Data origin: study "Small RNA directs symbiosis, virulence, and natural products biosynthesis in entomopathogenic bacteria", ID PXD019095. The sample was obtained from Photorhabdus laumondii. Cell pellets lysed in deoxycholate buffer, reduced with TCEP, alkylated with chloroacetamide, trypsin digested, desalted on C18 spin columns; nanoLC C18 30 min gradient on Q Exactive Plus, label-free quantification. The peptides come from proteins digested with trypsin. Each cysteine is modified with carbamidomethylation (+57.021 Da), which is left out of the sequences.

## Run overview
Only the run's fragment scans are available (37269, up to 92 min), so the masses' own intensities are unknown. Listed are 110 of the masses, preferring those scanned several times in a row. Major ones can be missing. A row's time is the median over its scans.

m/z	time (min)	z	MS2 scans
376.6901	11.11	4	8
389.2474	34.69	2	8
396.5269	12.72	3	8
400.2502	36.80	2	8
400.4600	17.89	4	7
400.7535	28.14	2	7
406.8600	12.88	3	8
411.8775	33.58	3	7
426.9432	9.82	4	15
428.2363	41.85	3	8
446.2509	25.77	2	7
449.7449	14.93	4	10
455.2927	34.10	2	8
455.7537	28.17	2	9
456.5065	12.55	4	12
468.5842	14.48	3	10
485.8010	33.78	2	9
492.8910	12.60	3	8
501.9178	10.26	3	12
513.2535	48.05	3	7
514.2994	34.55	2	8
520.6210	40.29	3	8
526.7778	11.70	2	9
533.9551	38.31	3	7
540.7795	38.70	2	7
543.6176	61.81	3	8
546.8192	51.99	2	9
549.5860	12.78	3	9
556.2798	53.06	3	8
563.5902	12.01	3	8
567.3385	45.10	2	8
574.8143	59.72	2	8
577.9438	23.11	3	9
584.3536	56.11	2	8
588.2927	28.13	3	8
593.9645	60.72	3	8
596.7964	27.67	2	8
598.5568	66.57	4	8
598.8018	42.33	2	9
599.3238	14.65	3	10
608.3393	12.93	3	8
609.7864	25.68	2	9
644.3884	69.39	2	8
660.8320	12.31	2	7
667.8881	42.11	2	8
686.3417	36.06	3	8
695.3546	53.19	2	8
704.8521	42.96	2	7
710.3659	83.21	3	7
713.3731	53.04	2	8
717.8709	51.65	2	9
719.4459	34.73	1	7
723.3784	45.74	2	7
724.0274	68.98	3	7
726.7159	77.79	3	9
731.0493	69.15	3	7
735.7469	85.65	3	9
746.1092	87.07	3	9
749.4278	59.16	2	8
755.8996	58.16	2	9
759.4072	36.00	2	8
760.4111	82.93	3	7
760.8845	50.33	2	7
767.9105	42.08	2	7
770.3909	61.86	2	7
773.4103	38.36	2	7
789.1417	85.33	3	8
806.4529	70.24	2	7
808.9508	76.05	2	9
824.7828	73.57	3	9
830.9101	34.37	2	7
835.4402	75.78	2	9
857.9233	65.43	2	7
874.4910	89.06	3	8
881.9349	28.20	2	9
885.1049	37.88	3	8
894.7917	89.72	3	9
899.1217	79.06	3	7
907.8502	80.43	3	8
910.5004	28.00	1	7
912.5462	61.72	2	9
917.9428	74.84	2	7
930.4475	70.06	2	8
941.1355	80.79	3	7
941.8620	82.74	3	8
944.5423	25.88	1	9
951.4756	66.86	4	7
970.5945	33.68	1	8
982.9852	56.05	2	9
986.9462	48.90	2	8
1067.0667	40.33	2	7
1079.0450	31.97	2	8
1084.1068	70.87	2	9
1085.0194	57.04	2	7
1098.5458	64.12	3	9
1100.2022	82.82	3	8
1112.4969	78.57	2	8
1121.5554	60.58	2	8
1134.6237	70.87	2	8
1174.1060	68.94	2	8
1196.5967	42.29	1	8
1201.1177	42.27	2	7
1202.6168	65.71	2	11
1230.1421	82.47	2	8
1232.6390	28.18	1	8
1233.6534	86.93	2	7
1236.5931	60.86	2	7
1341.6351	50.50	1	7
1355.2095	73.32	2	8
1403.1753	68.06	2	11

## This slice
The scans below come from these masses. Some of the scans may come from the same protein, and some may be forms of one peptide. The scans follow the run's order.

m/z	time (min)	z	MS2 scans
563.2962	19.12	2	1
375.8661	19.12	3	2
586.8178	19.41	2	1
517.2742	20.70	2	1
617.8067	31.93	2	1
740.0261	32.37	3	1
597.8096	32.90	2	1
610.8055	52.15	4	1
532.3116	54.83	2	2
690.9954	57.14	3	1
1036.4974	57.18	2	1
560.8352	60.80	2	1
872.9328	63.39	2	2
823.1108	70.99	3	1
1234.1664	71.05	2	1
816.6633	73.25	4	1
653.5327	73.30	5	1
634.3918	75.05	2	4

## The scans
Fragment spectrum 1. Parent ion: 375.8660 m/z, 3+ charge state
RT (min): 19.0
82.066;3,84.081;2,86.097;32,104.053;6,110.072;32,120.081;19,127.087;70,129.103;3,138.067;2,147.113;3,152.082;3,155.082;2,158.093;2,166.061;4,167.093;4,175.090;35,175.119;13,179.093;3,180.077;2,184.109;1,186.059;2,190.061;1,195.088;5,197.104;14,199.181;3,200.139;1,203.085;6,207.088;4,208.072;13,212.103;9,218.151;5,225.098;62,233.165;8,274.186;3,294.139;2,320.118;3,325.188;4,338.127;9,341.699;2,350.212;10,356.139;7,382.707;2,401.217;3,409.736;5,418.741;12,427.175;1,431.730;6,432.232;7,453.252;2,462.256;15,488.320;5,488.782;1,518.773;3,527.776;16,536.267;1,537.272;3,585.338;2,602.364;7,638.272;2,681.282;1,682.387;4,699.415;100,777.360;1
Best candidate: AMSHPNITVR, near certain, 99%
Protein: L-aspartate oxidase (nadB, A0A6L9JUH5)
Marked peaks:
m/z 175.12: y(1)
m/z 274.19: y(2)
m/z 488.32: y(4)
m/z 602.36: y(5)
m/z 699.42: y(6)
m/z 350.21: y(6)++
m/z 418.74: y(7)++
m/z 462.26: y(8)++
m/z 527.78: y(9)++
m/z 203.09: b(2)
m/z 427.18: b(4)
m/z 638.27: b(6)
m/z 158.09: y(1)-NH3
m/z 585.34: y(5)-NH3
m/z 682.39: y(6)-NH3
m/z 341.70: y(6)-NH3++
m/z 409.74: y(7)-H2O++
m/z 453.25: y(8)-H2O++
m/z 518.77: y(9)-H2O++
m/z 175.09: a(2)
m/z 184.11: int. PN-CO
m/z 197.10: int. SH-CO
m/z 207.09: int. SH-H2O
m/z 212.10: int. PN
m/z 225.10: int. SH
m/z 325.19: int. PNI
m/z 338.13: int. MSH-H2O
m/z 356.14: int. MSH
m/z 86.10: imm(L/I)
m/z 104.05: imm(M)
m/z 110.07: imm(H)

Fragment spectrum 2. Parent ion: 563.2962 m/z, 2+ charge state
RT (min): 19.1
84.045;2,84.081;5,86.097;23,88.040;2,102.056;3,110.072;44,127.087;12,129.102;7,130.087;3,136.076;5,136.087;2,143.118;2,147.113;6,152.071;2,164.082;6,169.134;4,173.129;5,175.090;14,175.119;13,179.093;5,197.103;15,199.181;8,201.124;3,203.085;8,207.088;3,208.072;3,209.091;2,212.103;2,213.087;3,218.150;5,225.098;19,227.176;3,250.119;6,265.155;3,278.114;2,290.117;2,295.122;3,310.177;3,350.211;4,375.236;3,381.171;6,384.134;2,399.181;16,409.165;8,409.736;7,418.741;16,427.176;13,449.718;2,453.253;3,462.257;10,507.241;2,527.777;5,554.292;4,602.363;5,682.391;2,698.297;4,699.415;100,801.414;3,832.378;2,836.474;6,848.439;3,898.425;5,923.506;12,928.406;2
The same neutral mass as scan 1, at another charge and at about the same time. Shared peaks include that scan's b(4), y(1), y(5), y(6), y(6)++, y(7)++, y(8)++ and y(9)++.
Best candidate: AMSHPNITVR, near certain, 99%
Protein: L-aspartate oxidase (nadB, A0A6L9JUH5)
Marked peaks:
m/z 175.12: y(1)
m/z 375.24: y(3)
m/z 602.36: y(5)
m/z 699.42: y(6)
m/z 350.21: y(6)++
m/z 836.47: y(7)
m/z 418.74: y(7)++
m/z 923.51: y(8)
m/z 462.26: y(8)++
m/z 527.78: y(9)++
m/z 203.09: b(2)
m/z 290.12: b(3)
m/z 427.18: b(4)
m/z 682.39: y(6)-NH3
m/z 409.74: y(7)-H2O++
m/z 453.25: y(8)-H2O++
m/z 409.17: b(4)-H2O
m/z 175.09: a(2)
m/z 399.18: a(4)
m/z 554.29: p-H2O++
m/z 173.13: int. TV-CO
m/z 197.10: int. SH-CO
m/z 201.12: int. TV
m/z 207.09: int. SH-H2O
m/z 212.10: int. PN
m/z 225.10: int. SH
m/z 86.10: imm(L/I)
m/z 110.07: imm(H)

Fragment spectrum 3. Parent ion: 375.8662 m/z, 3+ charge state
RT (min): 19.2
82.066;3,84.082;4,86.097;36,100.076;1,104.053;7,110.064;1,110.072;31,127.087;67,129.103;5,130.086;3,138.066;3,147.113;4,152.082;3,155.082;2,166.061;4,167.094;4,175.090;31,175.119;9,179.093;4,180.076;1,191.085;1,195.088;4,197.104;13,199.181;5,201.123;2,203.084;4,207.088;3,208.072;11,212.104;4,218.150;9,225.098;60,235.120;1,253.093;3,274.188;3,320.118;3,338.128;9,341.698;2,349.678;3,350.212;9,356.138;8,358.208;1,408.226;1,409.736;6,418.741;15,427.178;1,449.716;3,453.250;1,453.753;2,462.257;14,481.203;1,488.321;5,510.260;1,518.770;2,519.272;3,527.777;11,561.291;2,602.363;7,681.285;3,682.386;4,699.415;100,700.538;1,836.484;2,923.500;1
Same precursor as scan 1 and at about the same time. The peaks in common include that scan's y(2), y(4), y(5), y(6), y(6)++, y(7)++, y(8)++ and y(9)++.
Best candidate: AMSHPNITVR, near certain, 99%
Protein: L-aspartate oxidase (nadB, A0A6L9JUH5)
Marked peaks:
m/z 175.12: y(1)
m/z 274.19: y(2)
m/z 488.32: y(4)
m/z 602.36: y(5)
m/z 699.42: y(6)
m/z 350.21: y(6)++
m/z 418.74: y(7)++
m/z 923.50: y(8)
m/z 462.26: y(8)++
m/z 527.78: y(9)++
m/z 203.08: b(2)
m/z 427.18: b(4)
m/z 358.21: y(3)-NH3
m/z 682.39: y(6)-NH3
m/z 341.70: y(6)-NH3++
m/z 409.74: y(7)-H2O++
m/z 453.25: y(8)-H2O++
m/z 518.77: y(9)-H2O++
m/z 175.09: a(2)
m/z 197.10: int. SH-CO
m/z 201.12: int. TV
m/z 207.09: int. SH-H2O
m/z 212.10: int. PN
m/z 225.10: int. SH
m/z 235.12: int. HP
m/z 338.13: int. MSH-H2O
m/z 356.14: int. MSH
m/z 86.10: imm(L/I)
m/z 104.05: imm(M)
m/z 110.07: imm(H)

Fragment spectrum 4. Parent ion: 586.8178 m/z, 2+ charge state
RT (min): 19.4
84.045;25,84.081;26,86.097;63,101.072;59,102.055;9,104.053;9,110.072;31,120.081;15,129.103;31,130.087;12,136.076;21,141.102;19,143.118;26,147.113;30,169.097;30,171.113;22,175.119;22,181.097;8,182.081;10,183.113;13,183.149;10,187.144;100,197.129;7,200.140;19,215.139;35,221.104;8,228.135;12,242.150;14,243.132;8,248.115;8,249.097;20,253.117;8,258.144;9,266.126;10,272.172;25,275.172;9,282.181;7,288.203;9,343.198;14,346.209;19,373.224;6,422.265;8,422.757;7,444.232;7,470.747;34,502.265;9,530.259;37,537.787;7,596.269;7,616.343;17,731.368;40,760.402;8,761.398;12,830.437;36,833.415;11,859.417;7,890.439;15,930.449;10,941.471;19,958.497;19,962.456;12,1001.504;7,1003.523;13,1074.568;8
Best candidate: TLQVDGNVAQK, near certain, 99%
Protein: Photorhabdus luminescens subsp. laumondii TTO1 complete genome segment 7/17 (plu1926, Q7N5M2)
Marked peaks:
m/z 147.11: y(1)
m/z 275.17: y(2)
m/z 346.21: y(3)
m/z 616.34: y(6)
m/z 731.37: y(7)
m/z 830.44: y(8)
m/z 958.50: y(9)
m/z 215.14: b(2)
m/z 343.20: b(3)
m/z 129.10: y(1)-H2O
m/z 130.09: y(1)-NH3
m/z 258.14: y(2)-NH3
m/z 941.47: y(9)-NH3
m/z 470.75: y(9)-H2O++
m/z 197.13: b(2)-H2O
m/z 187.14: a(2)
m/z 84.05: imm(Q-NH3)
m/z 84.08: imm(K-NH3)
m/z 86.10: imm(L/I)
m/z 101.07: imm(Q)

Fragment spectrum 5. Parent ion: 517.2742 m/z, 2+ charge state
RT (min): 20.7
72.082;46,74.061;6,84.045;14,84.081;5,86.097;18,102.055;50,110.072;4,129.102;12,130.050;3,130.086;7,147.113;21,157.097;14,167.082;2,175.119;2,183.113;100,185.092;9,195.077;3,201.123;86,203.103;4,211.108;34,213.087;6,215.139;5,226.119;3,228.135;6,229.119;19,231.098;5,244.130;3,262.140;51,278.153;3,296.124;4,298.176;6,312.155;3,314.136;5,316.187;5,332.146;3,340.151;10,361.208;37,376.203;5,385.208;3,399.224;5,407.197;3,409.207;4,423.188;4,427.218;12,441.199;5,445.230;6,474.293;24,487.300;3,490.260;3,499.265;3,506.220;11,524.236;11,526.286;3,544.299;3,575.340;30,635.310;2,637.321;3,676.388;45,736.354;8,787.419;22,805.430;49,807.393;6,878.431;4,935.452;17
Best candidate: EVETTLVDK, near certain, 99%
Protein: L-aspartate oxidase (nadB, A0A6L9JUH5)
Marked peaks:
m/z 147.11: y(1)
m/z 262.14: y(2)
m/z 361.21: y(3)
m/z 474.29: y(4)
m/z 575.34: y(5)
m/z 676.39: y(6)
m/z 805.43: y(7)
m/z 229.12: b(2)
m/z 129.10: y(1)-H2O
m/z 130.09: y(1)-NH3
m/z 244.13: y(2)-H2O
m/z 787.42: y(7)-H2O
m/z 211.11: b(2)-H2O
m/z 340.15: b(3)-H2O
m/z 441.20: b(4)-H2O
m/z 102.06: a(1)
m/z 201.12: a(2)
m/z 185.09: int. TT-H2O
m/z 203.10: int. TT
m/z 213.09: int. ET-H2O
m/z 215.14: int. TL
m/z 231.10: int. ET
m/z 298.18: int. TTL-H2O
m/z 314.14: int. ETT-H2O
m/z 316.19: int. TTL
m/z 332.15: int. ETT
m/z 445.23: int. ETTL
m/z 72.08: imm(V)
m/z 74.06: imm(T)
m/z 84.05: imm(E-H2O)
m/z 84.08: imm(K-NH3)
m/z 86.10: imm(L/I)
Apparently also in the isolation window: VGAATEVEMK (2+), giving b(2) 157.10, b(3) 228.14, y(2) 278.15, y(3) 407.20, y(5) 635.31, y(6) 736.35, y(7) 807.39, y(8) 878.43, y(9) 935.45

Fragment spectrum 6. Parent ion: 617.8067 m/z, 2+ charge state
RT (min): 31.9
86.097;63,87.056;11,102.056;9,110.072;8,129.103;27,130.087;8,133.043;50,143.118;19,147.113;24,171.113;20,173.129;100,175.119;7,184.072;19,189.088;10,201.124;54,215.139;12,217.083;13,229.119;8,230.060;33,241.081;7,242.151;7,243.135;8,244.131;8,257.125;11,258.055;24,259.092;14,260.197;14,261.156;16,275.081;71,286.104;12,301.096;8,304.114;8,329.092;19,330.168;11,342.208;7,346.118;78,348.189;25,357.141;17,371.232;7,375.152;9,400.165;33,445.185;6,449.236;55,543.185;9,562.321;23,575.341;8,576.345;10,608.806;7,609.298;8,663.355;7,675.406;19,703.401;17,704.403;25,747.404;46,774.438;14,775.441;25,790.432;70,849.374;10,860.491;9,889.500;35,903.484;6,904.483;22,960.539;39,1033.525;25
Best candidate: CNAVDLITSNK, near certain, 99%
Protein: L-aspartate oxidase (nadB, A0A6L9JUH5)
Marked peaks:
m/z 147.11: y(1)
m/z 261.16: y(2)
m/z 348.19: y(3)
m/z 449.24: y(4)
m/z 562.32: y(5)
m/z 675.41: y(6)
m/z 790.43: y(7)
m/z 889.50: y(8)
m/z 960.54: y(9)
m/z 275.08: b(2)
m/z 346.12: b(3)
m/z 445.19: b(4)
m/z 129.10: y(1)-H2O
m/z 130.09: y(1)-NH3
m/z 244.13: y(2)-NH3
m/z 258.06: b(2)-NH3
m/z 329.09: b(3)-NH3
m/z 543.19: b(5)-NH3
m/z 133.04: a(1)
m/z 608.81: p-H2O++
m/z 609.30: p-NH3++
m/z 143.12: int. AV-CO
m/z 171.11: int. AV
m/z 189.09: int. TS
m/z 215.14: int. IT
m/z 229.12: int. DL
m/z 342.21: int. DLI
m/z 86.10: imm(L/I)
m/z 87.06: imm(N)
Apparently also in the isolation window: SLEEAGASVEIK (2+), giving b(2) 201.12, y(2) 260.20, b(3) 330.17, y(5) 575.34, y(7) 703.40, y(8) 774.44, y(9) 903.48

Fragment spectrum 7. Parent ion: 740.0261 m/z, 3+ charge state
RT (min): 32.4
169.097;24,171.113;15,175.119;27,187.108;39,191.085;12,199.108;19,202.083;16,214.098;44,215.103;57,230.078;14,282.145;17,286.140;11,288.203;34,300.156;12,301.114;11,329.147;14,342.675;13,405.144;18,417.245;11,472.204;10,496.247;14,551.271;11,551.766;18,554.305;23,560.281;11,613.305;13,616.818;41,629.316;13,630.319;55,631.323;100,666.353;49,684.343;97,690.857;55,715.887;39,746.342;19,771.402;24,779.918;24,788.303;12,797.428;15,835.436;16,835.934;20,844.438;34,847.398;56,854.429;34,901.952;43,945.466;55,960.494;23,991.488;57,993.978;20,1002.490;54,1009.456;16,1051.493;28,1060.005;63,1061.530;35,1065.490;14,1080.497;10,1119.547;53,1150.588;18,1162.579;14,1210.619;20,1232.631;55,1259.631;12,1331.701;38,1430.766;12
Best candidate: VDNSDEQVVIQHNWHELR, near certain, 99%
Protein: L-aspartate oxidase (nadB, A0A6L9JUH5)
Marked peaks:
m/z 175.12: y(1)
m/z 288.20: y(2)
m/z 417.25: y(3)
m/z 554.31: y(4)
m/z 854.43: y(6)
m/z 991.49: y(7)
m/z 496.25: y(7)++
m/z 1119.55: y(8)
m/z 560.28: y(8)++
m/z 1232.63: y(9)
m/z 616.82: y(9)++
m/z 1331.70: y(10)
m/z 666.35: y(10)++
m/z 1430.77: y(11)
m/z 715.89: y(11)++
m/z 779.92: y(12)++
m/z 844.44: y(13)++
m/z 901.95: y(14)++
m/z 945.47: y(15)++
m/z 1002.49: y(16)++
m/z 1060.01: y(17)++
m/z 215.10: b(2)
m/z 329.15: b(3)
m/z 788.30: b(7)
m/z 551.27: y(8)-H2O++
m/z 551.77: y(8)-NH3++
m/z 771.40: y(12)-NH3++
m/z 835.44: y(13)-H2O++
m/z 993.98: y(16)-NH3++
m/z 1051.49: y(17)-NH3++
m/z 187.11: a(2)
m/z 202.08: int. NS
m/z 230.08: int. DN
m/z 472.20: int. DEQV
m/z 835.93: y(13)-H2O++ isotope
Apparently also in the isolation window: MSPTTITDPMQQK (2+), giving y(5) 631.32, y(6) 746.34, b(8) 847.40, y(8) 960.49, y(9) 1061.53, y(10) 1162.58, y(11) 1259.63

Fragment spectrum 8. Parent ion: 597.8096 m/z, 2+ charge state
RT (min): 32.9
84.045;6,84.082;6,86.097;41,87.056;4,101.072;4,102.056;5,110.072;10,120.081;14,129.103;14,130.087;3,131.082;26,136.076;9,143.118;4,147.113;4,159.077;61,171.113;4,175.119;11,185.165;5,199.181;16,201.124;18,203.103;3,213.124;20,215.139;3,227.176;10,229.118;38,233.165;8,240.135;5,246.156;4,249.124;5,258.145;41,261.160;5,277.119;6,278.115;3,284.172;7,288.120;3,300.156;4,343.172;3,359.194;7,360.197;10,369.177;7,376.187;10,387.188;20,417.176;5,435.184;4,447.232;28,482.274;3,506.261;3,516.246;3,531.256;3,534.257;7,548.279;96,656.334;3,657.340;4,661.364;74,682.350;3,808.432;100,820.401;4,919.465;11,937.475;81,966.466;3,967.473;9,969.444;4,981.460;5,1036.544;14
Best candidate: SAVEFITSNAR, near certain, 99%
Protein: L-aspartate oxidase (nadB, A0A6L9JUH5)
Marked peaks:
m/z 175.12: y(1)
m/z 246.16: y(2)
m/z 360.20: y(3)
m/z 447.23: y(4)
m/z 548.28: y(5)
m/z 661.36: y(6)
m/z 808.43: y(7)
m/z 937.48: y(8)
m/z 1036.54: y(9)
m/z 159.08: b(2)
m/z 258.15: b(3)
m/z 387.19: b(4)
m/z 534.26: b(5)
m/z 343.17: y(3)-NH3
m/z 531.26: y(5)-NH3
m/z 919.47: y(8)-H2O
m/z 240.14: b(3)-H2O
m/z 369.18: b(4)-H2O
m/z 516.25: b(5)-H2O
m/z 131.08: a(2)
m/z 359.19: a(4)
m/z 506.26: a(5)
m/z 143.12: int. AV-CO
m/z 171.11: int. AV
m/z 201.12: int. VE-CO
m/z 215.14: int. IT
m/z 229.12: int. VE
m/z 233.17: int. FI-CO
m/z 249.12: int. EF-CO
m/z 261.16: int. FI
m/z 277.12: int. EF
m/z 300.16: int. AVE
m/z 376.19: int. VEF
m/z 84.05: imm(E-H2O)
m/z 86.10: imm(L/I)
m/z 87.06: imm(N)
m/z 102.06: imm(E)
m/z 120.08: imm(F)

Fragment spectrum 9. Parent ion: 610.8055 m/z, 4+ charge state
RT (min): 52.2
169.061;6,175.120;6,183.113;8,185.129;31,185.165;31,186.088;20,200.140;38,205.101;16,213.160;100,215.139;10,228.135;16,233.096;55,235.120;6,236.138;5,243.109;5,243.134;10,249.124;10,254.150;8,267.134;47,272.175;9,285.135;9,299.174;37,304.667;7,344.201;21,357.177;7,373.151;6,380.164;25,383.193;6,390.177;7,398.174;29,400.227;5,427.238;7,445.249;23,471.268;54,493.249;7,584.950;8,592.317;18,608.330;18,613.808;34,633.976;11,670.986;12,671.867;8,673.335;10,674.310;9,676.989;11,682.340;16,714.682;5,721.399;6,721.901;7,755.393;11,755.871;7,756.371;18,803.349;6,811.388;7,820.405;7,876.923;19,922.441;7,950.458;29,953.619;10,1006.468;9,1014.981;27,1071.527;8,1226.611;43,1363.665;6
Best candidate: IANLEFNQFHPTCLFHPQAR, near certain, 99%
Protein: L-aspartate oxidase (nadB, A0A6L9JUH5)
Marked peaks:
m/z 175.12: y(1)
m/z 471.27: y(4)
m/z 236.14: y(4)++
m/z 608.33: y(5)
m/z 304.67: y(5)++
m/z 755.39: y(6)
m/z 1226.61: y(10)
m/z 613.81: y(10)++
m/z 1363.67: y(11)
m/z 682.34: y(11)++
m/z 755.87: y(12)++
m/z 876.92: y(14)++
m/z 584.95: y(14)+++
m/z 950.46: y(15)++
m/z 633.98: y(15)+++
m/z 1014.98: y(16)++
m/z 676.99: y(16)+++
m/z 1071.53: y(17)++
m/z 714.68: y(17)+++
m/z 185.13: b(2)
m/z 299.17: b(3)
m/z 673.34: y(11)-H2O++
m/z 811.39: y(13)-NH3++
m/z 1006.47: y(16)-NH3++
m/z 357.18: int. NLE
m/z 390.18: int. FNQ

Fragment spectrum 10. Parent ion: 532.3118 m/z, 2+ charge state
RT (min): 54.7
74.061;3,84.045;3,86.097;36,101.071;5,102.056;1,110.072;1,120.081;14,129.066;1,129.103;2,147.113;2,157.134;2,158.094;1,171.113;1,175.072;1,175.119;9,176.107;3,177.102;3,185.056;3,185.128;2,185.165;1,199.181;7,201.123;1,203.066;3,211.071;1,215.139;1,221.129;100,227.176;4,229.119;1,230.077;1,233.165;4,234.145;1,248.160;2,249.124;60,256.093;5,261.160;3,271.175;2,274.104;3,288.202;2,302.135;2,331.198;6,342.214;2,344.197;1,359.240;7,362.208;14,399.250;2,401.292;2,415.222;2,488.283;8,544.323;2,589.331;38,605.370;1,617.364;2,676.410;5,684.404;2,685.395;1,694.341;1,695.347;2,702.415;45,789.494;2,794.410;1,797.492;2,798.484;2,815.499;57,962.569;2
Best candidate: TFLLTEALR, near certain, 99%
Protein: L-aspartate oxidase (nadB, A0A6L9JUH5)
Marked peaks:
m/z 175.12: y(1)
m/z 288.20: y(2)
m/z 359.24: y(3)
m/z 488.28: y(4)
m/z 589.33: y(5)
m/z 702.42: y(6)
m/z 815.50: y(7)
m/z 962.57: y(8)
m/z 249.12: b(2)
m/z 362.21: b(3)
m/z 158.09: y(1)-NH3
m/z 271.18: y(2)-NH3
m/z 342.21: y(3)-NH3
m/z 684.40: y(6)-H2O
m/z 797.49: y(7)-H2O
m/z 399.25: y(7)-H2O++
m/z 344.20: b(3)-H2O
m/z 74.06: a(1)
m/z 221.13: a(2)
m/z 157.13: int. AL-CO
m/z 185.13: int. AL
m/z 199.18: int. LL-CO
m/z 215.14: int. LT
m/z 227.18: int. LL
m/z 233.17: int. FL-CO
m/z 261.16: int. FL
m/z 302.14: int. TEA
m/z 415.22: int. LTEA
m/z 84.05: imm(E-H2O)
m/z 86.10: imm(L/I)
m/z 102.06: imm(E)
m/z 120.08: imm(F)
m/z 798.48: y(7)-H2O isotope

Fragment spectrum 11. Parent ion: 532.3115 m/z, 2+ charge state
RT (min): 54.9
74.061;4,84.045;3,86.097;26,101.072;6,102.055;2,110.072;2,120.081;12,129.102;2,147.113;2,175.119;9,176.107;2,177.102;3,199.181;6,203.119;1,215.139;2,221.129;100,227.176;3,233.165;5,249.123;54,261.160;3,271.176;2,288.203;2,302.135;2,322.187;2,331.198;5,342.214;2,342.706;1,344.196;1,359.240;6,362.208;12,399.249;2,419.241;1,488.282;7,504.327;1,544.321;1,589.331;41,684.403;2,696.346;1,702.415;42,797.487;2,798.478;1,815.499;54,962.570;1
Same precursor as scan 10 and at about the same time. The peaks in common include scan 10's y(1), y(2), y(3), y(4), y(5), y(6), y(7) and y(8).
Best candidate: TFLLTEALR, near certain, 99%
Protein: L-aspartate oxidase (nadB, A0A6L9JUH5)
Marked peaks:
m/z 175.12: y(1)
m/z 288.20: y(2)
m/z 359.24: y(3)
m/z 488.28: y(4)
m/z 589.33: y(5)
m/z 702.42: y(6)
m/z 815.50: y(7)
m/z 962.57: y(8)
m/z 249.12: b(2)
m/z 362.21: b(3)
m/z 271.18: y(2)-NH3
m/z 342.21: y(3)-NH3
m/z 684.40: y(6)-H2O
m/z 342.71: y(6)-H2O++
m/z 797.49: y(7)-H2O
m/z 798.48: y(7)-NH3
m/z 399.25: y(7)-H2O++
m/z 344.20: b(3)-H2O
m/z 74.06: a(1)
m/z 221.13: a(2)
m/z 199.18: int. LL-CO
m/z 215.14: int. LT
m/z 227.18: int. LL
m/z 233.17: int. FL-CO
m/z 261.16: int. FL
m/z 302.14: int. TEA
m/z 84.05: imm(E-H2O)
m/z 86.10: imm(L/I)
m/z 102.06: imm(E)
m/z 120.08: imm(F)

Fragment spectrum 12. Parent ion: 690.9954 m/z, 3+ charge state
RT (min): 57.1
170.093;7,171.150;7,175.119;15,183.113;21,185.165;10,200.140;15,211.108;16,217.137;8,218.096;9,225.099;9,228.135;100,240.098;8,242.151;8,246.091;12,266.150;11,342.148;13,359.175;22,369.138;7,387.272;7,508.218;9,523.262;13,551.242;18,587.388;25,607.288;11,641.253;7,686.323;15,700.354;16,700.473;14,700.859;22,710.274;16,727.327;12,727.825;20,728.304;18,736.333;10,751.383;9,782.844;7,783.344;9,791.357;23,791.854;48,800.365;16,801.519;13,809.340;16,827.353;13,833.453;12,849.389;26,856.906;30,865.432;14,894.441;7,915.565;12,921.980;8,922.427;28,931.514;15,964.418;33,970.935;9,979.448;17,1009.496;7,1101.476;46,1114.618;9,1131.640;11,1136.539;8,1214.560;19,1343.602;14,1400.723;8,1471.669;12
Best candidate: INMLQQEIHDYYSNFR, near certain, 99%
Protein: L-aspartate oxidase (nadB, A0A6L9JUH5)
Marked peaks:
m/z 175.12: y(1)
m/z 523.26: y(4)
m/z 686.32: y(5)
m/z 849.39: y(6)
m/z 964.42: y(7)
m/z 1101.48: y(8)
m/z 551.24: y(8)++
m/z 1214.56: y(9)
m/z 1343.60: y(10)
m/z 1471.67: y(11)
m/z 736.33: y(11)++
m/z 800.37: y(12)++
m/z 856.91: y(13)++
m/z 922.43: y(14)++
m/z 979.45: y(15)++
m/z 228.14: b(2)
m/z 359.18: b(3)
m/z 727.33: y(11)-H2O++
m/z 727.83: y(11)-NH3++
m/z 791.36: y(12)-H2O++
m/z 791.85: y(12)-NH3++
m/z 970.94: y(15)-NH3++
m/z 211.11: b(2)-NH3
m/z 342.15: b(3)-NH3
m/z 200.14: a(2)
m/z 218.10: int. NM-CO
m/z 242.15: int. LQ
m/z 246.09: int. NM

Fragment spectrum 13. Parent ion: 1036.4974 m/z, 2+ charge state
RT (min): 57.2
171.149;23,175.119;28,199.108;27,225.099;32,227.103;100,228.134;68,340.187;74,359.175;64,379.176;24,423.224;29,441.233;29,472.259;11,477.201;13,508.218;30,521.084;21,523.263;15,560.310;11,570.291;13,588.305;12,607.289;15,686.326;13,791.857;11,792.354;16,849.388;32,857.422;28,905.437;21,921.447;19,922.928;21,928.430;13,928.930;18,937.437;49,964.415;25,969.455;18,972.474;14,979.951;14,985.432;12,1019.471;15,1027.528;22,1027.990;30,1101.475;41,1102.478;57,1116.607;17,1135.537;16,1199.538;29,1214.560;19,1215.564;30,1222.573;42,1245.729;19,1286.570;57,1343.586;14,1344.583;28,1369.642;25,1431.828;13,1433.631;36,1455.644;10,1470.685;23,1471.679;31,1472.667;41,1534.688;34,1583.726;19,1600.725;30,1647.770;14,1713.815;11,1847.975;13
Compared with scan 12, this peptide measures about 1.02 Da heavier. Shared peaks include scan 12's b(3), y(1), y(4), y(5), y(6), y(7), y(8) and y(9).
Best candidate: INMLQQ(+0.98)EIHDYYSNFR, likely, 80%; INMLQQEIHDYYSNFR as its M+1 isotope, long shot, 5%
Protein: L-aspartate oxidase (nadB, A0A6L9JUH5)
Marked peaks for the leading candidate:
m/z 175.12: y(1)
m/z 523.26: y(4)
m/z 686.33: y(5)
m/z 849.39: y(6)
m/z 964.42: y(7)
m/z 1101.48: y(8)
m/z 1214.56: y(9)
m/z 228.13: b(2)
m/z 359.18: b(3)
m/z 472.26: b(4)
m/z 791.86: y(12)-H2O++
m/z 792.35: y(12)-H2O++ isotope
m/z 1102.48: y(8) isotope

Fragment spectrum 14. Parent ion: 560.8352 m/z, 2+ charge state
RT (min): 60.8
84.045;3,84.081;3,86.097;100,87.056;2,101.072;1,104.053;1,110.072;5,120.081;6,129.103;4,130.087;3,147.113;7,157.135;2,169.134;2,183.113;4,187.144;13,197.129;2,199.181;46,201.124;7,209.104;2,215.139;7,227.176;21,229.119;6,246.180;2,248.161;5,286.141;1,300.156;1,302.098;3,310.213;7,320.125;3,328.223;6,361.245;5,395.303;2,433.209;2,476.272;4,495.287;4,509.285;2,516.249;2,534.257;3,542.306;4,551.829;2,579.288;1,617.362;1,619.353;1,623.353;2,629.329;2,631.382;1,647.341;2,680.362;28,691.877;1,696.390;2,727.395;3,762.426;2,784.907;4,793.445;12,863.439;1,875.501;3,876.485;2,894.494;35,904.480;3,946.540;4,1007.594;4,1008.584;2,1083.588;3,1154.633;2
Best candidate: LLTLGFDLTK, near certain, 99%
Protein: L-aspartate oxidase (nadB, A0A6L9JUH5)
Marked peaks:
m/z 147.11: y(1)
m/z 248.16: y(2)
m/z 361.25: y(3)
m/z 476.27: y(4)
m/z 680.36: y(6)
m/z 793.45: y(7)
m/z 894.49: y(8)
m/z 227.18: b(2)
m/z 328.22: b(3)
m/z 129.10: y(1)-H2O
m/z 130.09: y(1)-NH3
m/z 876.49: y(8)-H2O
m/z 495.29: y(9)-H2O++
m/z 310.21: b(3)-H2O
m/z 199.18: a(2)
m/z 551.83: p-H2O++
m/z 187.14: int. LT-CO
m/z 197.13: int. LT-H2O
m/z 215.14: int. LT
m/z 320.13: int. GFD
m/z 433.21: int. LGFD
m/z 84.08: imm(K-NH3)
m/z 86.10: imm(L/I)
m/z 120.08: imm(F)
Apparently also in the isolation window: LDADIAHALMSINAVK (3+), giving b(2) 229.12, y(2) 246.18, b(3) 300.16, y(6) 631.38, y(7) 762.43, y(8) 875.50, y(9) 946.54, y(10) 1083.59, y(11) 1154.63

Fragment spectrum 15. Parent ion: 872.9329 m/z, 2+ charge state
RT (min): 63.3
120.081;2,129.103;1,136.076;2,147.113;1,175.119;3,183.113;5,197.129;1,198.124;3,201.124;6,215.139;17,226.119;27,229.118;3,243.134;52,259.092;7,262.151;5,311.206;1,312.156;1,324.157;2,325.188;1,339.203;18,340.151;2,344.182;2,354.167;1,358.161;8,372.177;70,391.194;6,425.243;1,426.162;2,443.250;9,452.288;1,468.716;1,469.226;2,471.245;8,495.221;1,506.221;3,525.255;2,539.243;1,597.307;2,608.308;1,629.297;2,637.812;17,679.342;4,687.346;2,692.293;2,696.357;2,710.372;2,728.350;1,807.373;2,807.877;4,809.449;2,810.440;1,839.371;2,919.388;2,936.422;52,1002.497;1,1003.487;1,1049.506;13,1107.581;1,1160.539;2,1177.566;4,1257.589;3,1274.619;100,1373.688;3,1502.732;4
Best candidate: IEEVPQLPFWDESR, near certain, 99%
Protein: L-aspartate oxidase (nadB, A0A6L9JUH5)
Marked peaks:
m/z 175.12: y(1)
m/z 262.15: y(2)
m/z 391.19: y(3)
m/z 506.22: y(4)
m/z 839.37: y(6)
m/z 936.42: y(7)
m/z 468.72: y(7)++
m/z 1049.51: y(8)
m/z 525.26: y(8)++
m/z 1177.57: y(9)
m/z 1274.62: y(10)
m/z 637.81: y(10)++
m/z 1373.69: y(11)
m/z 687.35: y(11)++
m/z 1502.73: y(12)
m/z 243.13: b(2)
m/z 372.18: b(3)
m/z 471.25: b(4)
m/z 696.36: b(6)
m/z 809.45: b(7)
m/z 919.39: y(7)-NH3
m/z 1160.54: y(9)-NH3
m/z 1257.59: y(10)-NH3
m/z 629.30: y(10)-NH3++
m/z 807.88: y(13)-NH3++
m/z 354.17: b(3)-H2O
m/z 215.14: a(2)
m/z 344.18: a(3)
m/z 443.25: a(4)
m/z 197.13: int. VP
m/z 198.12: int. PQ-CO
m/z 201.12: int. EV-CO
m/z 226.12: int. PQ
m/z 229.12: int. EV
m/z 259.09: int. EE
m/z 325.19: int. VPQ
m/z 339.20: int. PQL
m/z 340.15: int. EEV-H2O
m/z 358.16: int. EEV
m/z 120.08: imm(F)
m/z 810.44: b(7) isotope
Apparently also in the isolation window: HELDIAPPEPPYESDEIYELMK (3+), giving y(1) 147.11, b(4) 495.22, b(5) 608.31, b(6) 679.34, b(9) 1002.50

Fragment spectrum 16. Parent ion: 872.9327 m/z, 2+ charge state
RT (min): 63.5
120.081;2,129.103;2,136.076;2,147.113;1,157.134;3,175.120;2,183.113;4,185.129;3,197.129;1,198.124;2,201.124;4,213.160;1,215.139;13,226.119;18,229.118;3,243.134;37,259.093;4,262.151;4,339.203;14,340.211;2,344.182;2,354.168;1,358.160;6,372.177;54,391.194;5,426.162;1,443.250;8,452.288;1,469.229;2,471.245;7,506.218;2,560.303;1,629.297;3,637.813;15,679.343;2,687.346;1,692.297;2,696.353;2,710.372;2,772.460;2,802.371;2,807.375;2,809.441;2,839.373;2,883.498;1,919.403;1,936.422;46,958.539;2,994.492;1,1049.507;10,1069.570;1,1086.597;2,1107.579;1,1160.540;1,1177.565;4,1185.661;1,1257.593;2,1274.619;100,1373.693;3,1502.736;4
Same precursor as scan 15 and at about the same time. The peaks in common include that scan's y(7), y(8), y(9), y(10), y(10)++, y(11), y(11)++ and y(12).
Best candidate: IEEVPQLPFWDESR, near certain, 99%
Protein: L-aspartate oxidase (nadB, A0A6L9JUH5)
Marked peaks:
m/z 175.12: y(1)
m/z 262.15: y(2)
m/z 391.19: y(3)
m/z 506.22: y(4)
m/z 692.30: y(5)
m/z 839.37: y(6)
m/z 936.42: y(7)
m/z 1049.51: y(8)
m/z 1177.57: y(9)
m/z 1274.62: y(10)
m/z 637.81: y(10)++
m/z 1373.69: y(11)
m/z 687.35: y(11)++
m/z 1502.74: y(12)
m/z 243.13: b(2)
m/z 372.18: b(3)
m/z 471.25: b(4)
m/z 696.35: b(6)
m/z 809.44: b(7)
m/z 919.40: y(7)-NH3
m/z 1160.54: y(9)-NH3
m/z 1257.59: y(10)-NH3
m/z 629.30: y(10)-NH3++
m/z 354.17: b(3)-H2O
m/z 215.14: a(2)
m/z 344.18: a(3)
m/z 443.25: a(4)
m/z 197.13: int. VP
m/z 198.12: int. PQ-CO
m/z 201.12: int. EV-CO
m/z 226.12: int. PQ
m/z 229.12: int. EV
m/z 259.09: int. EE
m/z 339.20: int. PQL
m/z 358.16: int. EEV
m/z 120.08: imm(F)
m/z 340.21: int. PQL isotope

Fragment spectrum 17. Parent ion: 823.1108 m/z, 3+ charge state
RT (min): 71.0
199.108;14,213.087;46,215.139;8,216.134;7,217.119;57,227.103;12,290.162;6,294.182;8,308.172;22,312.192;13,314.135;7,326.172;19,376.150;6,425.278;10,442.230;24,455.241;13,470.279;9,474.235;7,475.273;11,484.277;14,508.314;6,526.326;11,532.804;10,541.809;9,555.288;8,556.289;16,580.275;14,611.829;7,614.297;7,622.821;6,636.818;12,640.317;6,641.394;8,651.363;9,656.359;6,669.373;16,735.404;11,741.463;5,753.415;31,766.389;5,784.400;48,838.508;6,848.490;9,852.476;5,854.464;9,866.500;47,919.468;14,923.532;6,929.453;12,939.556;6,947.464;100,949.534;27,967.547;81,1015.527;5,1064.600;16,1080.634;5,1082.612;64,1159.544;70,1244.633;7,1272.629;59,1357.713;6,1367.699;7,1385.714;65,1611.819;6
Best candidate: GLHFTLDYPDLLPESKPTILTP, near certain, 99%
Protein: L-aspartate oxidase (nadB, A0A6L9JUH5)
Marked peaks:
m/z 217.12: y(2)
m/z 641.39: y(6)
m/z 1082.61: y(10)
m/z 541.81: y(10)++
m/z 308.17: b(3)
m/z 455.24: b(4)
m/z 556.29: b(5)
m/z 669.37: b(6)
m/z 784.40: b(7)
m/z 947.46: b(8)
m/z 474.24: b(8)++
m/z 1159.54: b(10)
m/z 580.28: b(10)++
m/z 1272.63: b(11)
m/z 636.82: b(11)++
m/z 1385.71: b(12)
m/z 1611.82: b(14)
m/z 199.11: y(2)-H2O
m/z 312.19: y(3)-H2O
m/z 425.28: y(4)-H2O
m/z 526.33: y(5)-H2O
m/z 838.51: y(8)-H2O
m/z 967.55: y(9)-H2O
m/z 484.28: y(9)-H2O++
m/z 1064.60: y(10)-H2O
m/z 532.80: y(10)-H2O++
m/z 290.16: b(3)-H2O
m/z 651.36: b(6)-H2O
m/z 766.39: b(7)-H2O
m/z 929.45: b(8)-H2O
m/z 1367.70: b(12)-H2O
m/z 919.47: a(8)
m/z 1244.63: a(11)
m/z 1357.71: a(12)
m/z 213.09: int. PD
m/z 215.14: int. TL
m/z 216.13: int. SK
m/z 227.10: int. PE
m/z 314.14: int. PES
m/z 326.17: int. PDL
m/z 376.15: int. DYP
m/z 442.23: int. PESK

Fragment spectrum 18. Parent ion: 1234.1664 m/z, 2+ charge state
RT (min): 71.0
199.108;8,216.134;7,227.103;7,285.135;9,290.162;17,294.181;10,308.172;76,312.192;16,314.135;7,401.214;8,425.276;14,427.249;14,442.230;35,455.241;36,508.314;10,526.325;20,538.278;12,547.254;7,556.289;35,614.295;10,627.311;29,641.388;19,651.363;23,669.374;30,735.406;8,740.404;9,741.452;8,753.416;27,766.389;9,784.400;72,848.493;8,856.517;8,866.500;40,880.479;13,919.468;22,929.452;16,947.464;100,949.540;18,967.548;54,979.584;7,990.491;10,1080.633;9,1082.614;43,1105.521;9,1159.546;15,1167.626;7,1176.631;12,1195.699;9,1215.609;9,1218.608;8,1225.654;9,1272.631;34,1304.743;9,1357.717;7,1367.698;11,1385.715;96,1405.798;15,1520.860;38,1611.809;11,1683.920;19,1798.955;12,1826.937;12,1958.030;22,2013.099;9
Same neutral mass as scan 17, at another charge and at about the same time. The peaks in common include scan 17's b(7), b(8), b(10), b(11), b(12), b(14), y(6) and y(10).
Best candidate: GLHFTLDYPDLLPESKPTILTP, near certain, 99%
Protein: L-aspartate oxidase (nadB, A0A6L9JUH5)
Marked peaks:
m/z 641.39: y(6)
m/z 856.52: y(8)
m/z 1082.61: y(10)
m/z 1195.70: y(11)
m/z 1520.86: y(14)
m/z 1683.92: y(15)
m/z 1798.96: y(16)
m/z 2013.10: y(18)
m/z 308.17: b(3)
m/z 455.24: b(4)
m/z 556.29: b(5)
m/z 669.37: b(6)
m/z 784.40: b(7)
m/z 947.46: b(8)
m/z 1159.55: b(10)
m/z 1272.63: b(11)
m/z 1385.72: b(12)
m/z 1611.81: b(14)
m/z 1826.94: b(16)
m/z 1176.63: b(21)++
m/z 199.11: y(2)-H2O
m/z 312.19: y(3)-H2O
m/z 425.28: y(4)-H2O
m/z 526.33: y(5)-H2O
m/z 967.55: y(9)-H2O
m/z 1405.80: y(13)-H2O
m/z 290.16: b(3)-H2O
m/z 538.28: b(5)-H2O
m/z 651.36: b(6)-H2O
m/z 766.39: b(7)-H2O
m/z 929.45: b(8)-H2O
m/z 1367.70: b(12)-H2O
m/z 1167.63: b(21)-H2O++
m/z 427.25: a(4)
m/z 919.47: a(8)
m/z 1357.72: a(12)
m/z 1225.65: p-NH3++
m/z 216.13: int. SK
m/z 227.10: int. PE
m/z 285.14: int. HF
m/z 314.14: int. PES
m/z 442.23: int. PESK

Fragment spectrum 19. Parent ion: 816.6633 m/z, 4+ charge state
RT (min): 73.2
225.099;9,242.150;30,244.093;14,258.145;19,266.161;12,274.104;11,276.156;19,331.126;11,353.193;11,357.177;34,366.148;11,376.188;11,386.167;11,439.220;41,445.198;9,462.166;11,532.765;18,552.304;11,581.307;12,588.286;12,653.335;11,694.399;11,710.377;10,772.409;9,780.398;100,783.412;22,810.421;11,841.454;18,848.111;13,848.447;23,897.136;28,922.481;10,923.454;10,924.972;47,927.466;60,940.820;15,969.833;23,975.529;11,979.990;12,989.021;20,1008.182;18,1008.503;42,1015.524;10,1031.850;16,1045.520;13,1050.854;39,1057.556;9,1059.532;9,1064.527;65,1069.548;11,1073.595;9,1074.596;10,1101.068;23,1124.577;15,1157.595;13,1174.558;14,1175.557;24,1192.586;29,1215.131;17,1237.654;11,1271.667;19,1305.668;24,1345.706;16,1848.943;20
Best candidate: LGADSMFLDISHKPADFIIQHFPMIYEK, near certain, 99%
Protein: L-aspartate oxidase (nadB, A0A6L9JUH5)
Marked peaks:
m/z 276.16: y(2)
m/z 439.22: y(3)
m/z 552.30: y(4)
m/z 780.40: y(6)
m/z 927.47: y(7)
m/z 1064.53: y(8)
m/z 532.77: y(8)++
m/z 1192.59: y(9)
m/z 1305.67: y(10)
m/z 653.34: y(10)++
m/z 783.41: y(12)++
m/z 1848.94: y(15)
m/z 924.97: y(15)++
m/z 989.02: y(16)++
m/z 1057.56: y(17)++
m/z 1101.07: y(18)++
m/z 1215.13: y(20)++
m/z 810.42: y(20)+++
m/z 1271.67: y(21)++
m/z 848.11: y(21)+++
m/z 897.14: y(22)+++
m/z 940.82: y(23)+++
m/z 969.83: y(24)+++
m/z 1031.85: y(26)+++
m/z 1050.85: y(27)+++
m/z 242.15: b(3)
m/z 357.18: b(4)
m/z 923.45: b(17)++
m/z 979.99: b(18)++
m/z 258.15: y(2)-H2O
m/z 1175.56: y(9)-NH3
m/z 588.29: y(9)-NH3++
m/z 225.10: int. SH
m/z 244.09: int. GAD
m/z 266.16: int. HK
m/z 274.10: int. ADS
m/z 331.13: int. GADS
m/z 353.19: int. SHK
m/z 366.15: int. SMF
m/z 376.19: int. FLD
m/z 848.45: y(21)+++ isotope

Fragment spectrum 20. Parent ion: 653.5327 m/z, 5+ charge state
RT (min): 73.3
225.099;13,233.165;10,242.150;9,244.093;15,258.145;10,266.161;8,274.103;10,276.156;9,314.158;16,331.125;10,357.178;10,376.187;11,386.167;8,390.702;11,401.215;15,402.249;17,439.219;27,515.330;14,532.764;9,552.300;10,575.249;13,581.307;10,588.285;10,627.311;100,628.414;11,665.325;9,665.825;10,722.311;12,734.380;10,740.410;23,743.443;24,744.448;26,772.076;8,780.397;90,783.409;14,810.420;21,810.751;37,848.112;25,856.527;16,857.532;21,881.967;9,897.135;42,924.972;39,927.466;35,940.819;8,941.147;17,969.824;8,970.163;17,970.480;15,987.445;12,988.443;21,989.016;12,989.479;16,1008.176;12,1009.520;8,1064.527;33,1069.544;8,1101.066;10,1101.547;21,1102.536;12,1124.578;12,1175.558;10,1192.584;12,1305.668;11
The same neutral mass as scan 19, in a different charge state and at about the same time. The peaks in common include scan 19's y(15)++, y(16)++, y(18)++, y(20)+++, y(21)+++, y(22)+++, y(23)+++ and y(24)+++.
Best candidate: LGADSMFLDISHKPADFIIQHFPMIYEK, near certain, 99%
Protein: L-aspartate oxidase (nadB, A0A6L9JUH5)
Marked peaks:
m/z 276.16: y(2)
m/z 439.22: y(3)
m/z 552.30: y(4)
m/z 780.40: y(6)
m/z 390.70: y(6)++
m/z 927.47: y(7)
m/z 1064.53: y(8)
m/z 532.76: y(8)++
m/z 1192.58: y(9)
m/z 1305.67: y(10)
m/z 783.41: y(12)++
m/z 924.97: y(15)++
m/z 989.02: y(16)++
m/z 1101.07: y(18)++
m/z 734.38: y(18)+++
m/z 772.08: y(19)+++
m/z 810.42: y(20)+++
m/z 848.11: y(21)+++
m/z 897.14: y(22)+++
m/z 940.82: y(23)+++
m/z 969.82: y(24)+++
m/z 1008.18: y(25)+++
m/z 242.15: b(3)
m/z 357.18: b(4)
m/z 575.25: b(6)
m/z 258.15: y(2)-H2O
m/z 1175.56: y(9)-NH3
m/z 588.29: y(9)-NH3++
m/z 225.10: int. SH
m/z 244.09: int. GAD
m/z 266.16: int. HK
m/z 274.10: int. ADS
m/z 331.13: int. GADS
m/z 376.19: int. FLD
m/z 810.75: y(20)+++ isotope
m/z 941.15: y(23)+++ isotope
m/z 970.16: y(24)+++ isotope

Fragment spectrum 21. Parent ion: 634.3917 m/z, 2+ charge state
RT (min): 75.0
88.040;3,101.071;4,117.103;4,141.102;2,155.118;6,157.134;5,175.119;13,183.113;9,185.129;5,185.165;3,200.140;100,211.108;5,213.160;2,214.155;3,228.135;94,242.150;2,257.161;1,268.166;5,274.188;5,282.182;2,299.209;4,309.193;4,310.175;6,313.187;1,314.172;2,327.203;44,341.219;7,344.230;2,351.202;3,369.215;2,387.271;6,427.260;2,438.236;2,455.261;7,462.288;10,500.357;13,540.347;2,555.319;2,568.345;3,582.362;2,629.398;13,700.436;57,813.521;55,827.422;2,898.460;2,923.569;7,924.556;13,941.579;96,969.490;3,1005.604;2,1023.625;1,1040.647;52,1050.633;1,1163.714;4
Best candidate: NLVQIAELIVR, near certain, 99%
Protein: L-aspartate oxidase (nadB, A0A6L9JUH5)
Marked peaks:
m/z 175.12: y(1)
m/z 274.19: y(2)
m/z 387.27: y(3)
m/z 500.36: y(4)
m/z 629.40: y(5)
m/z 700.44: y(6)
m/z 813.52: y(7)
m/z 941.58: y(8)
m/z 1040.65: y(9)
m/z 228.14: b(2)
m/z 327.20: b(3)
m/z 455.26: b(4)
m/z 568.35: b(5)
m/z 257.16: y(2)-NH3
m/z 923.57: y(8)-H2O
m/z 924.56: y(8)-NH3
m/z 462.29: y(8)-H2O++
m/z 1023.63: y(9)-NH3
m/z 211.11: b(2)-NH3
m/z 309.19: b(3)-H2O
m/z 310.18: b(3)-NH3
m/z 438.24: b(4)-NH3
m/z 200.14: a(2)
m/z 299.21: a(3)
m/z 427.26: a(4)
m/z 540.35: a(5)
m/z 157.13: int. IA-CO
m/z 185.13: int. IA
m/z 185.17: int. LV-CO
m/z 213.16: int. LV
m/z 214.16: int. QI-CO
m/z 242.15: int. QI
m/z 313.19: int. QIA
m/z 314.17: int. IAE
m/z 341.22: int. LVQ
m/z 101.07: imm(Q)

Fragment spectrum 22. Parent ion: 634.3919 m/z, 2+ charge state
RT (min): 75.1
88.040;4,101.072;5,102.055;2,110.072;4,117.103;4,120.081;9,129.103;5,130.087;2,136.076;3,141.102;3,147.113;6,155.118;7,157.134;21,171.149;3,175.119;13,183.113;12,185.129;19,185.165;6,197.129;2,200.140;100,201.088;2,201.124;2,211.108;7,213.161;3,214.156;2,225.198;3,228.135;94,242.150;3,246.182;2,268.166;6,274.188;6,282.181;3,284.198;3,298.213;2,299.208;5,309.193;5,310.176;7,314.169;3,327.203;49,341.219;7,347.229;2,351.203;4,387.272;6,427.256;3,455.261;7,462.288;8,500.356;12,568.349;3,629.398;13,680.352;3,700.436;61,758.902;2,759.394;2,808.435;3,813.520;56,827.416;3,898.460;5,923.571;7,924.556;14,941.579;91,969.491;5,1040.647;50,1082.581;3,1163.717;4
The same precursor as scan 21 and at about the same time. The peaks in common include scan 21's y(2), y(3), y(4), y(5), y(6), y(7), y(8) and y(9).
Best candidate: NLVQIAELIVR, near certain, 99%
Protein: L-aspartate oxidase (nadB, A0A6L9JUH5)
Marked peaks:
m/z 175.12: y(1)
m/z 274.19: y(2)
m/z 387.27: y(3)
m/z 500.36: y(4)
m/z 629.40: y(5)
m/z 700.44: y(6)
m/z 813.52: y(7)
m/z 941.58: y(8)
m/z 1040.65: y(9)
m/z 228.14: b(2)
m/z 327.20: b(3)
m/z 455.26: b(4)
m/z 568.35: b(5)
m/z 923.57: y(8)-H2O
m/z 924.56: y(8)-NH3
m/z 462.29: y(8)-H2O++
m/z 211.11: b(2)-NH3
m/z 309.19: b(3)-H2O
m/z 310.18: b(3)-NH3
m/z 200.14: a(2)
m/z 299.21: a(3)
m/z 157.13: int. IA-CO
m/z 185.13: int. IA
m/z 185.17: int. LV-CO
m/z 201.09: int. AE
m/z 213.16: int. LV
m/z 214.16: int. QI-CO
m/z 242.15: int. QI
m/z 314.17: int. IAE
m/z 341.22: int. LVQ
m/z 427.26: int. IAEL
m/z 101.07: imm(Q)
m/z 102.06: imm(E)

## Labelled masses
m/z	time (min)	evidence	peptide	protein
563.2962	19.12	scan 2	AMSHPNITVR	nadB
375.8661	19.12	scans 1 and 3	AMSHPNITVR	nadB
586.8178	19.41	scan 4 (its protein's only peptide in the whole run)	TLQVDGNVAQK	Photorhabdus luminescens subsp. laumondii TTO1 complete genome segment 7/17 (Q7N5M2) (rests on one peptide)
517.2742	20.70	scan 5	EVETTLVDK	nadB
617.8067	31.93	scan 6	CNAVDLITSNK	nadB
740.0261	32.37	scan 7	VDNSDEQVVIQHNWHELR	nadB
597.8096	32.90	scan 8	SAVEFITSNAR	nadB
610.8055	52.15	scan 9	IANLEFNQFHPTCLFHPQAR	nadB
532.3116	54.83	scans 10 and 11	TFLLTEALR	nadB
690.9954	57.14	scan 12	INMLQQEIHDYYSNFR	nadB
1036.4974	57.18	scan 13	INMLQQ(+0.98)EIHDYYSNFR (uncertain)	nadB
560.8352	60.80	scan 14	LLTLGFDLTK	nadB
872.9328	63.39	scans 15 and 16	IEEVPQLPFWDESR	nadB
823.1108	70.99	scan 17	GLHFTLDYPDLLPESKPTILTP	nadB
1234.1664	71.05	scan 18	GLHFTLDYPDLLPESKPTILTP	nadB
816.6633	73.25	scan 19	LGADSMFLDISHKPADFIIQHFPMIYEK	nadB
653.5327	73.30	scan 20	LGADSMFLDISHKPADFIIQHFPMIYEK	nadB
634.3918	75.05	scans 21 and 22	NLVQIAELIVR	nadB

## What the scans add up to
- Scans 1, 2, 3, 5, 6, 7, 8, 9, 10, 11, 12, 13, 14, 15, 16, 17, 18, 19, 20, 21 and 22: 13 peptides of L-aspartate oxidase (nadB, A0A6L9JUH5). These scans cover residues 82-92, 140-158, 161-171, 236-264, 305-342, 414-445, 468-483, 493-503 and 513-534 of its 534 residues.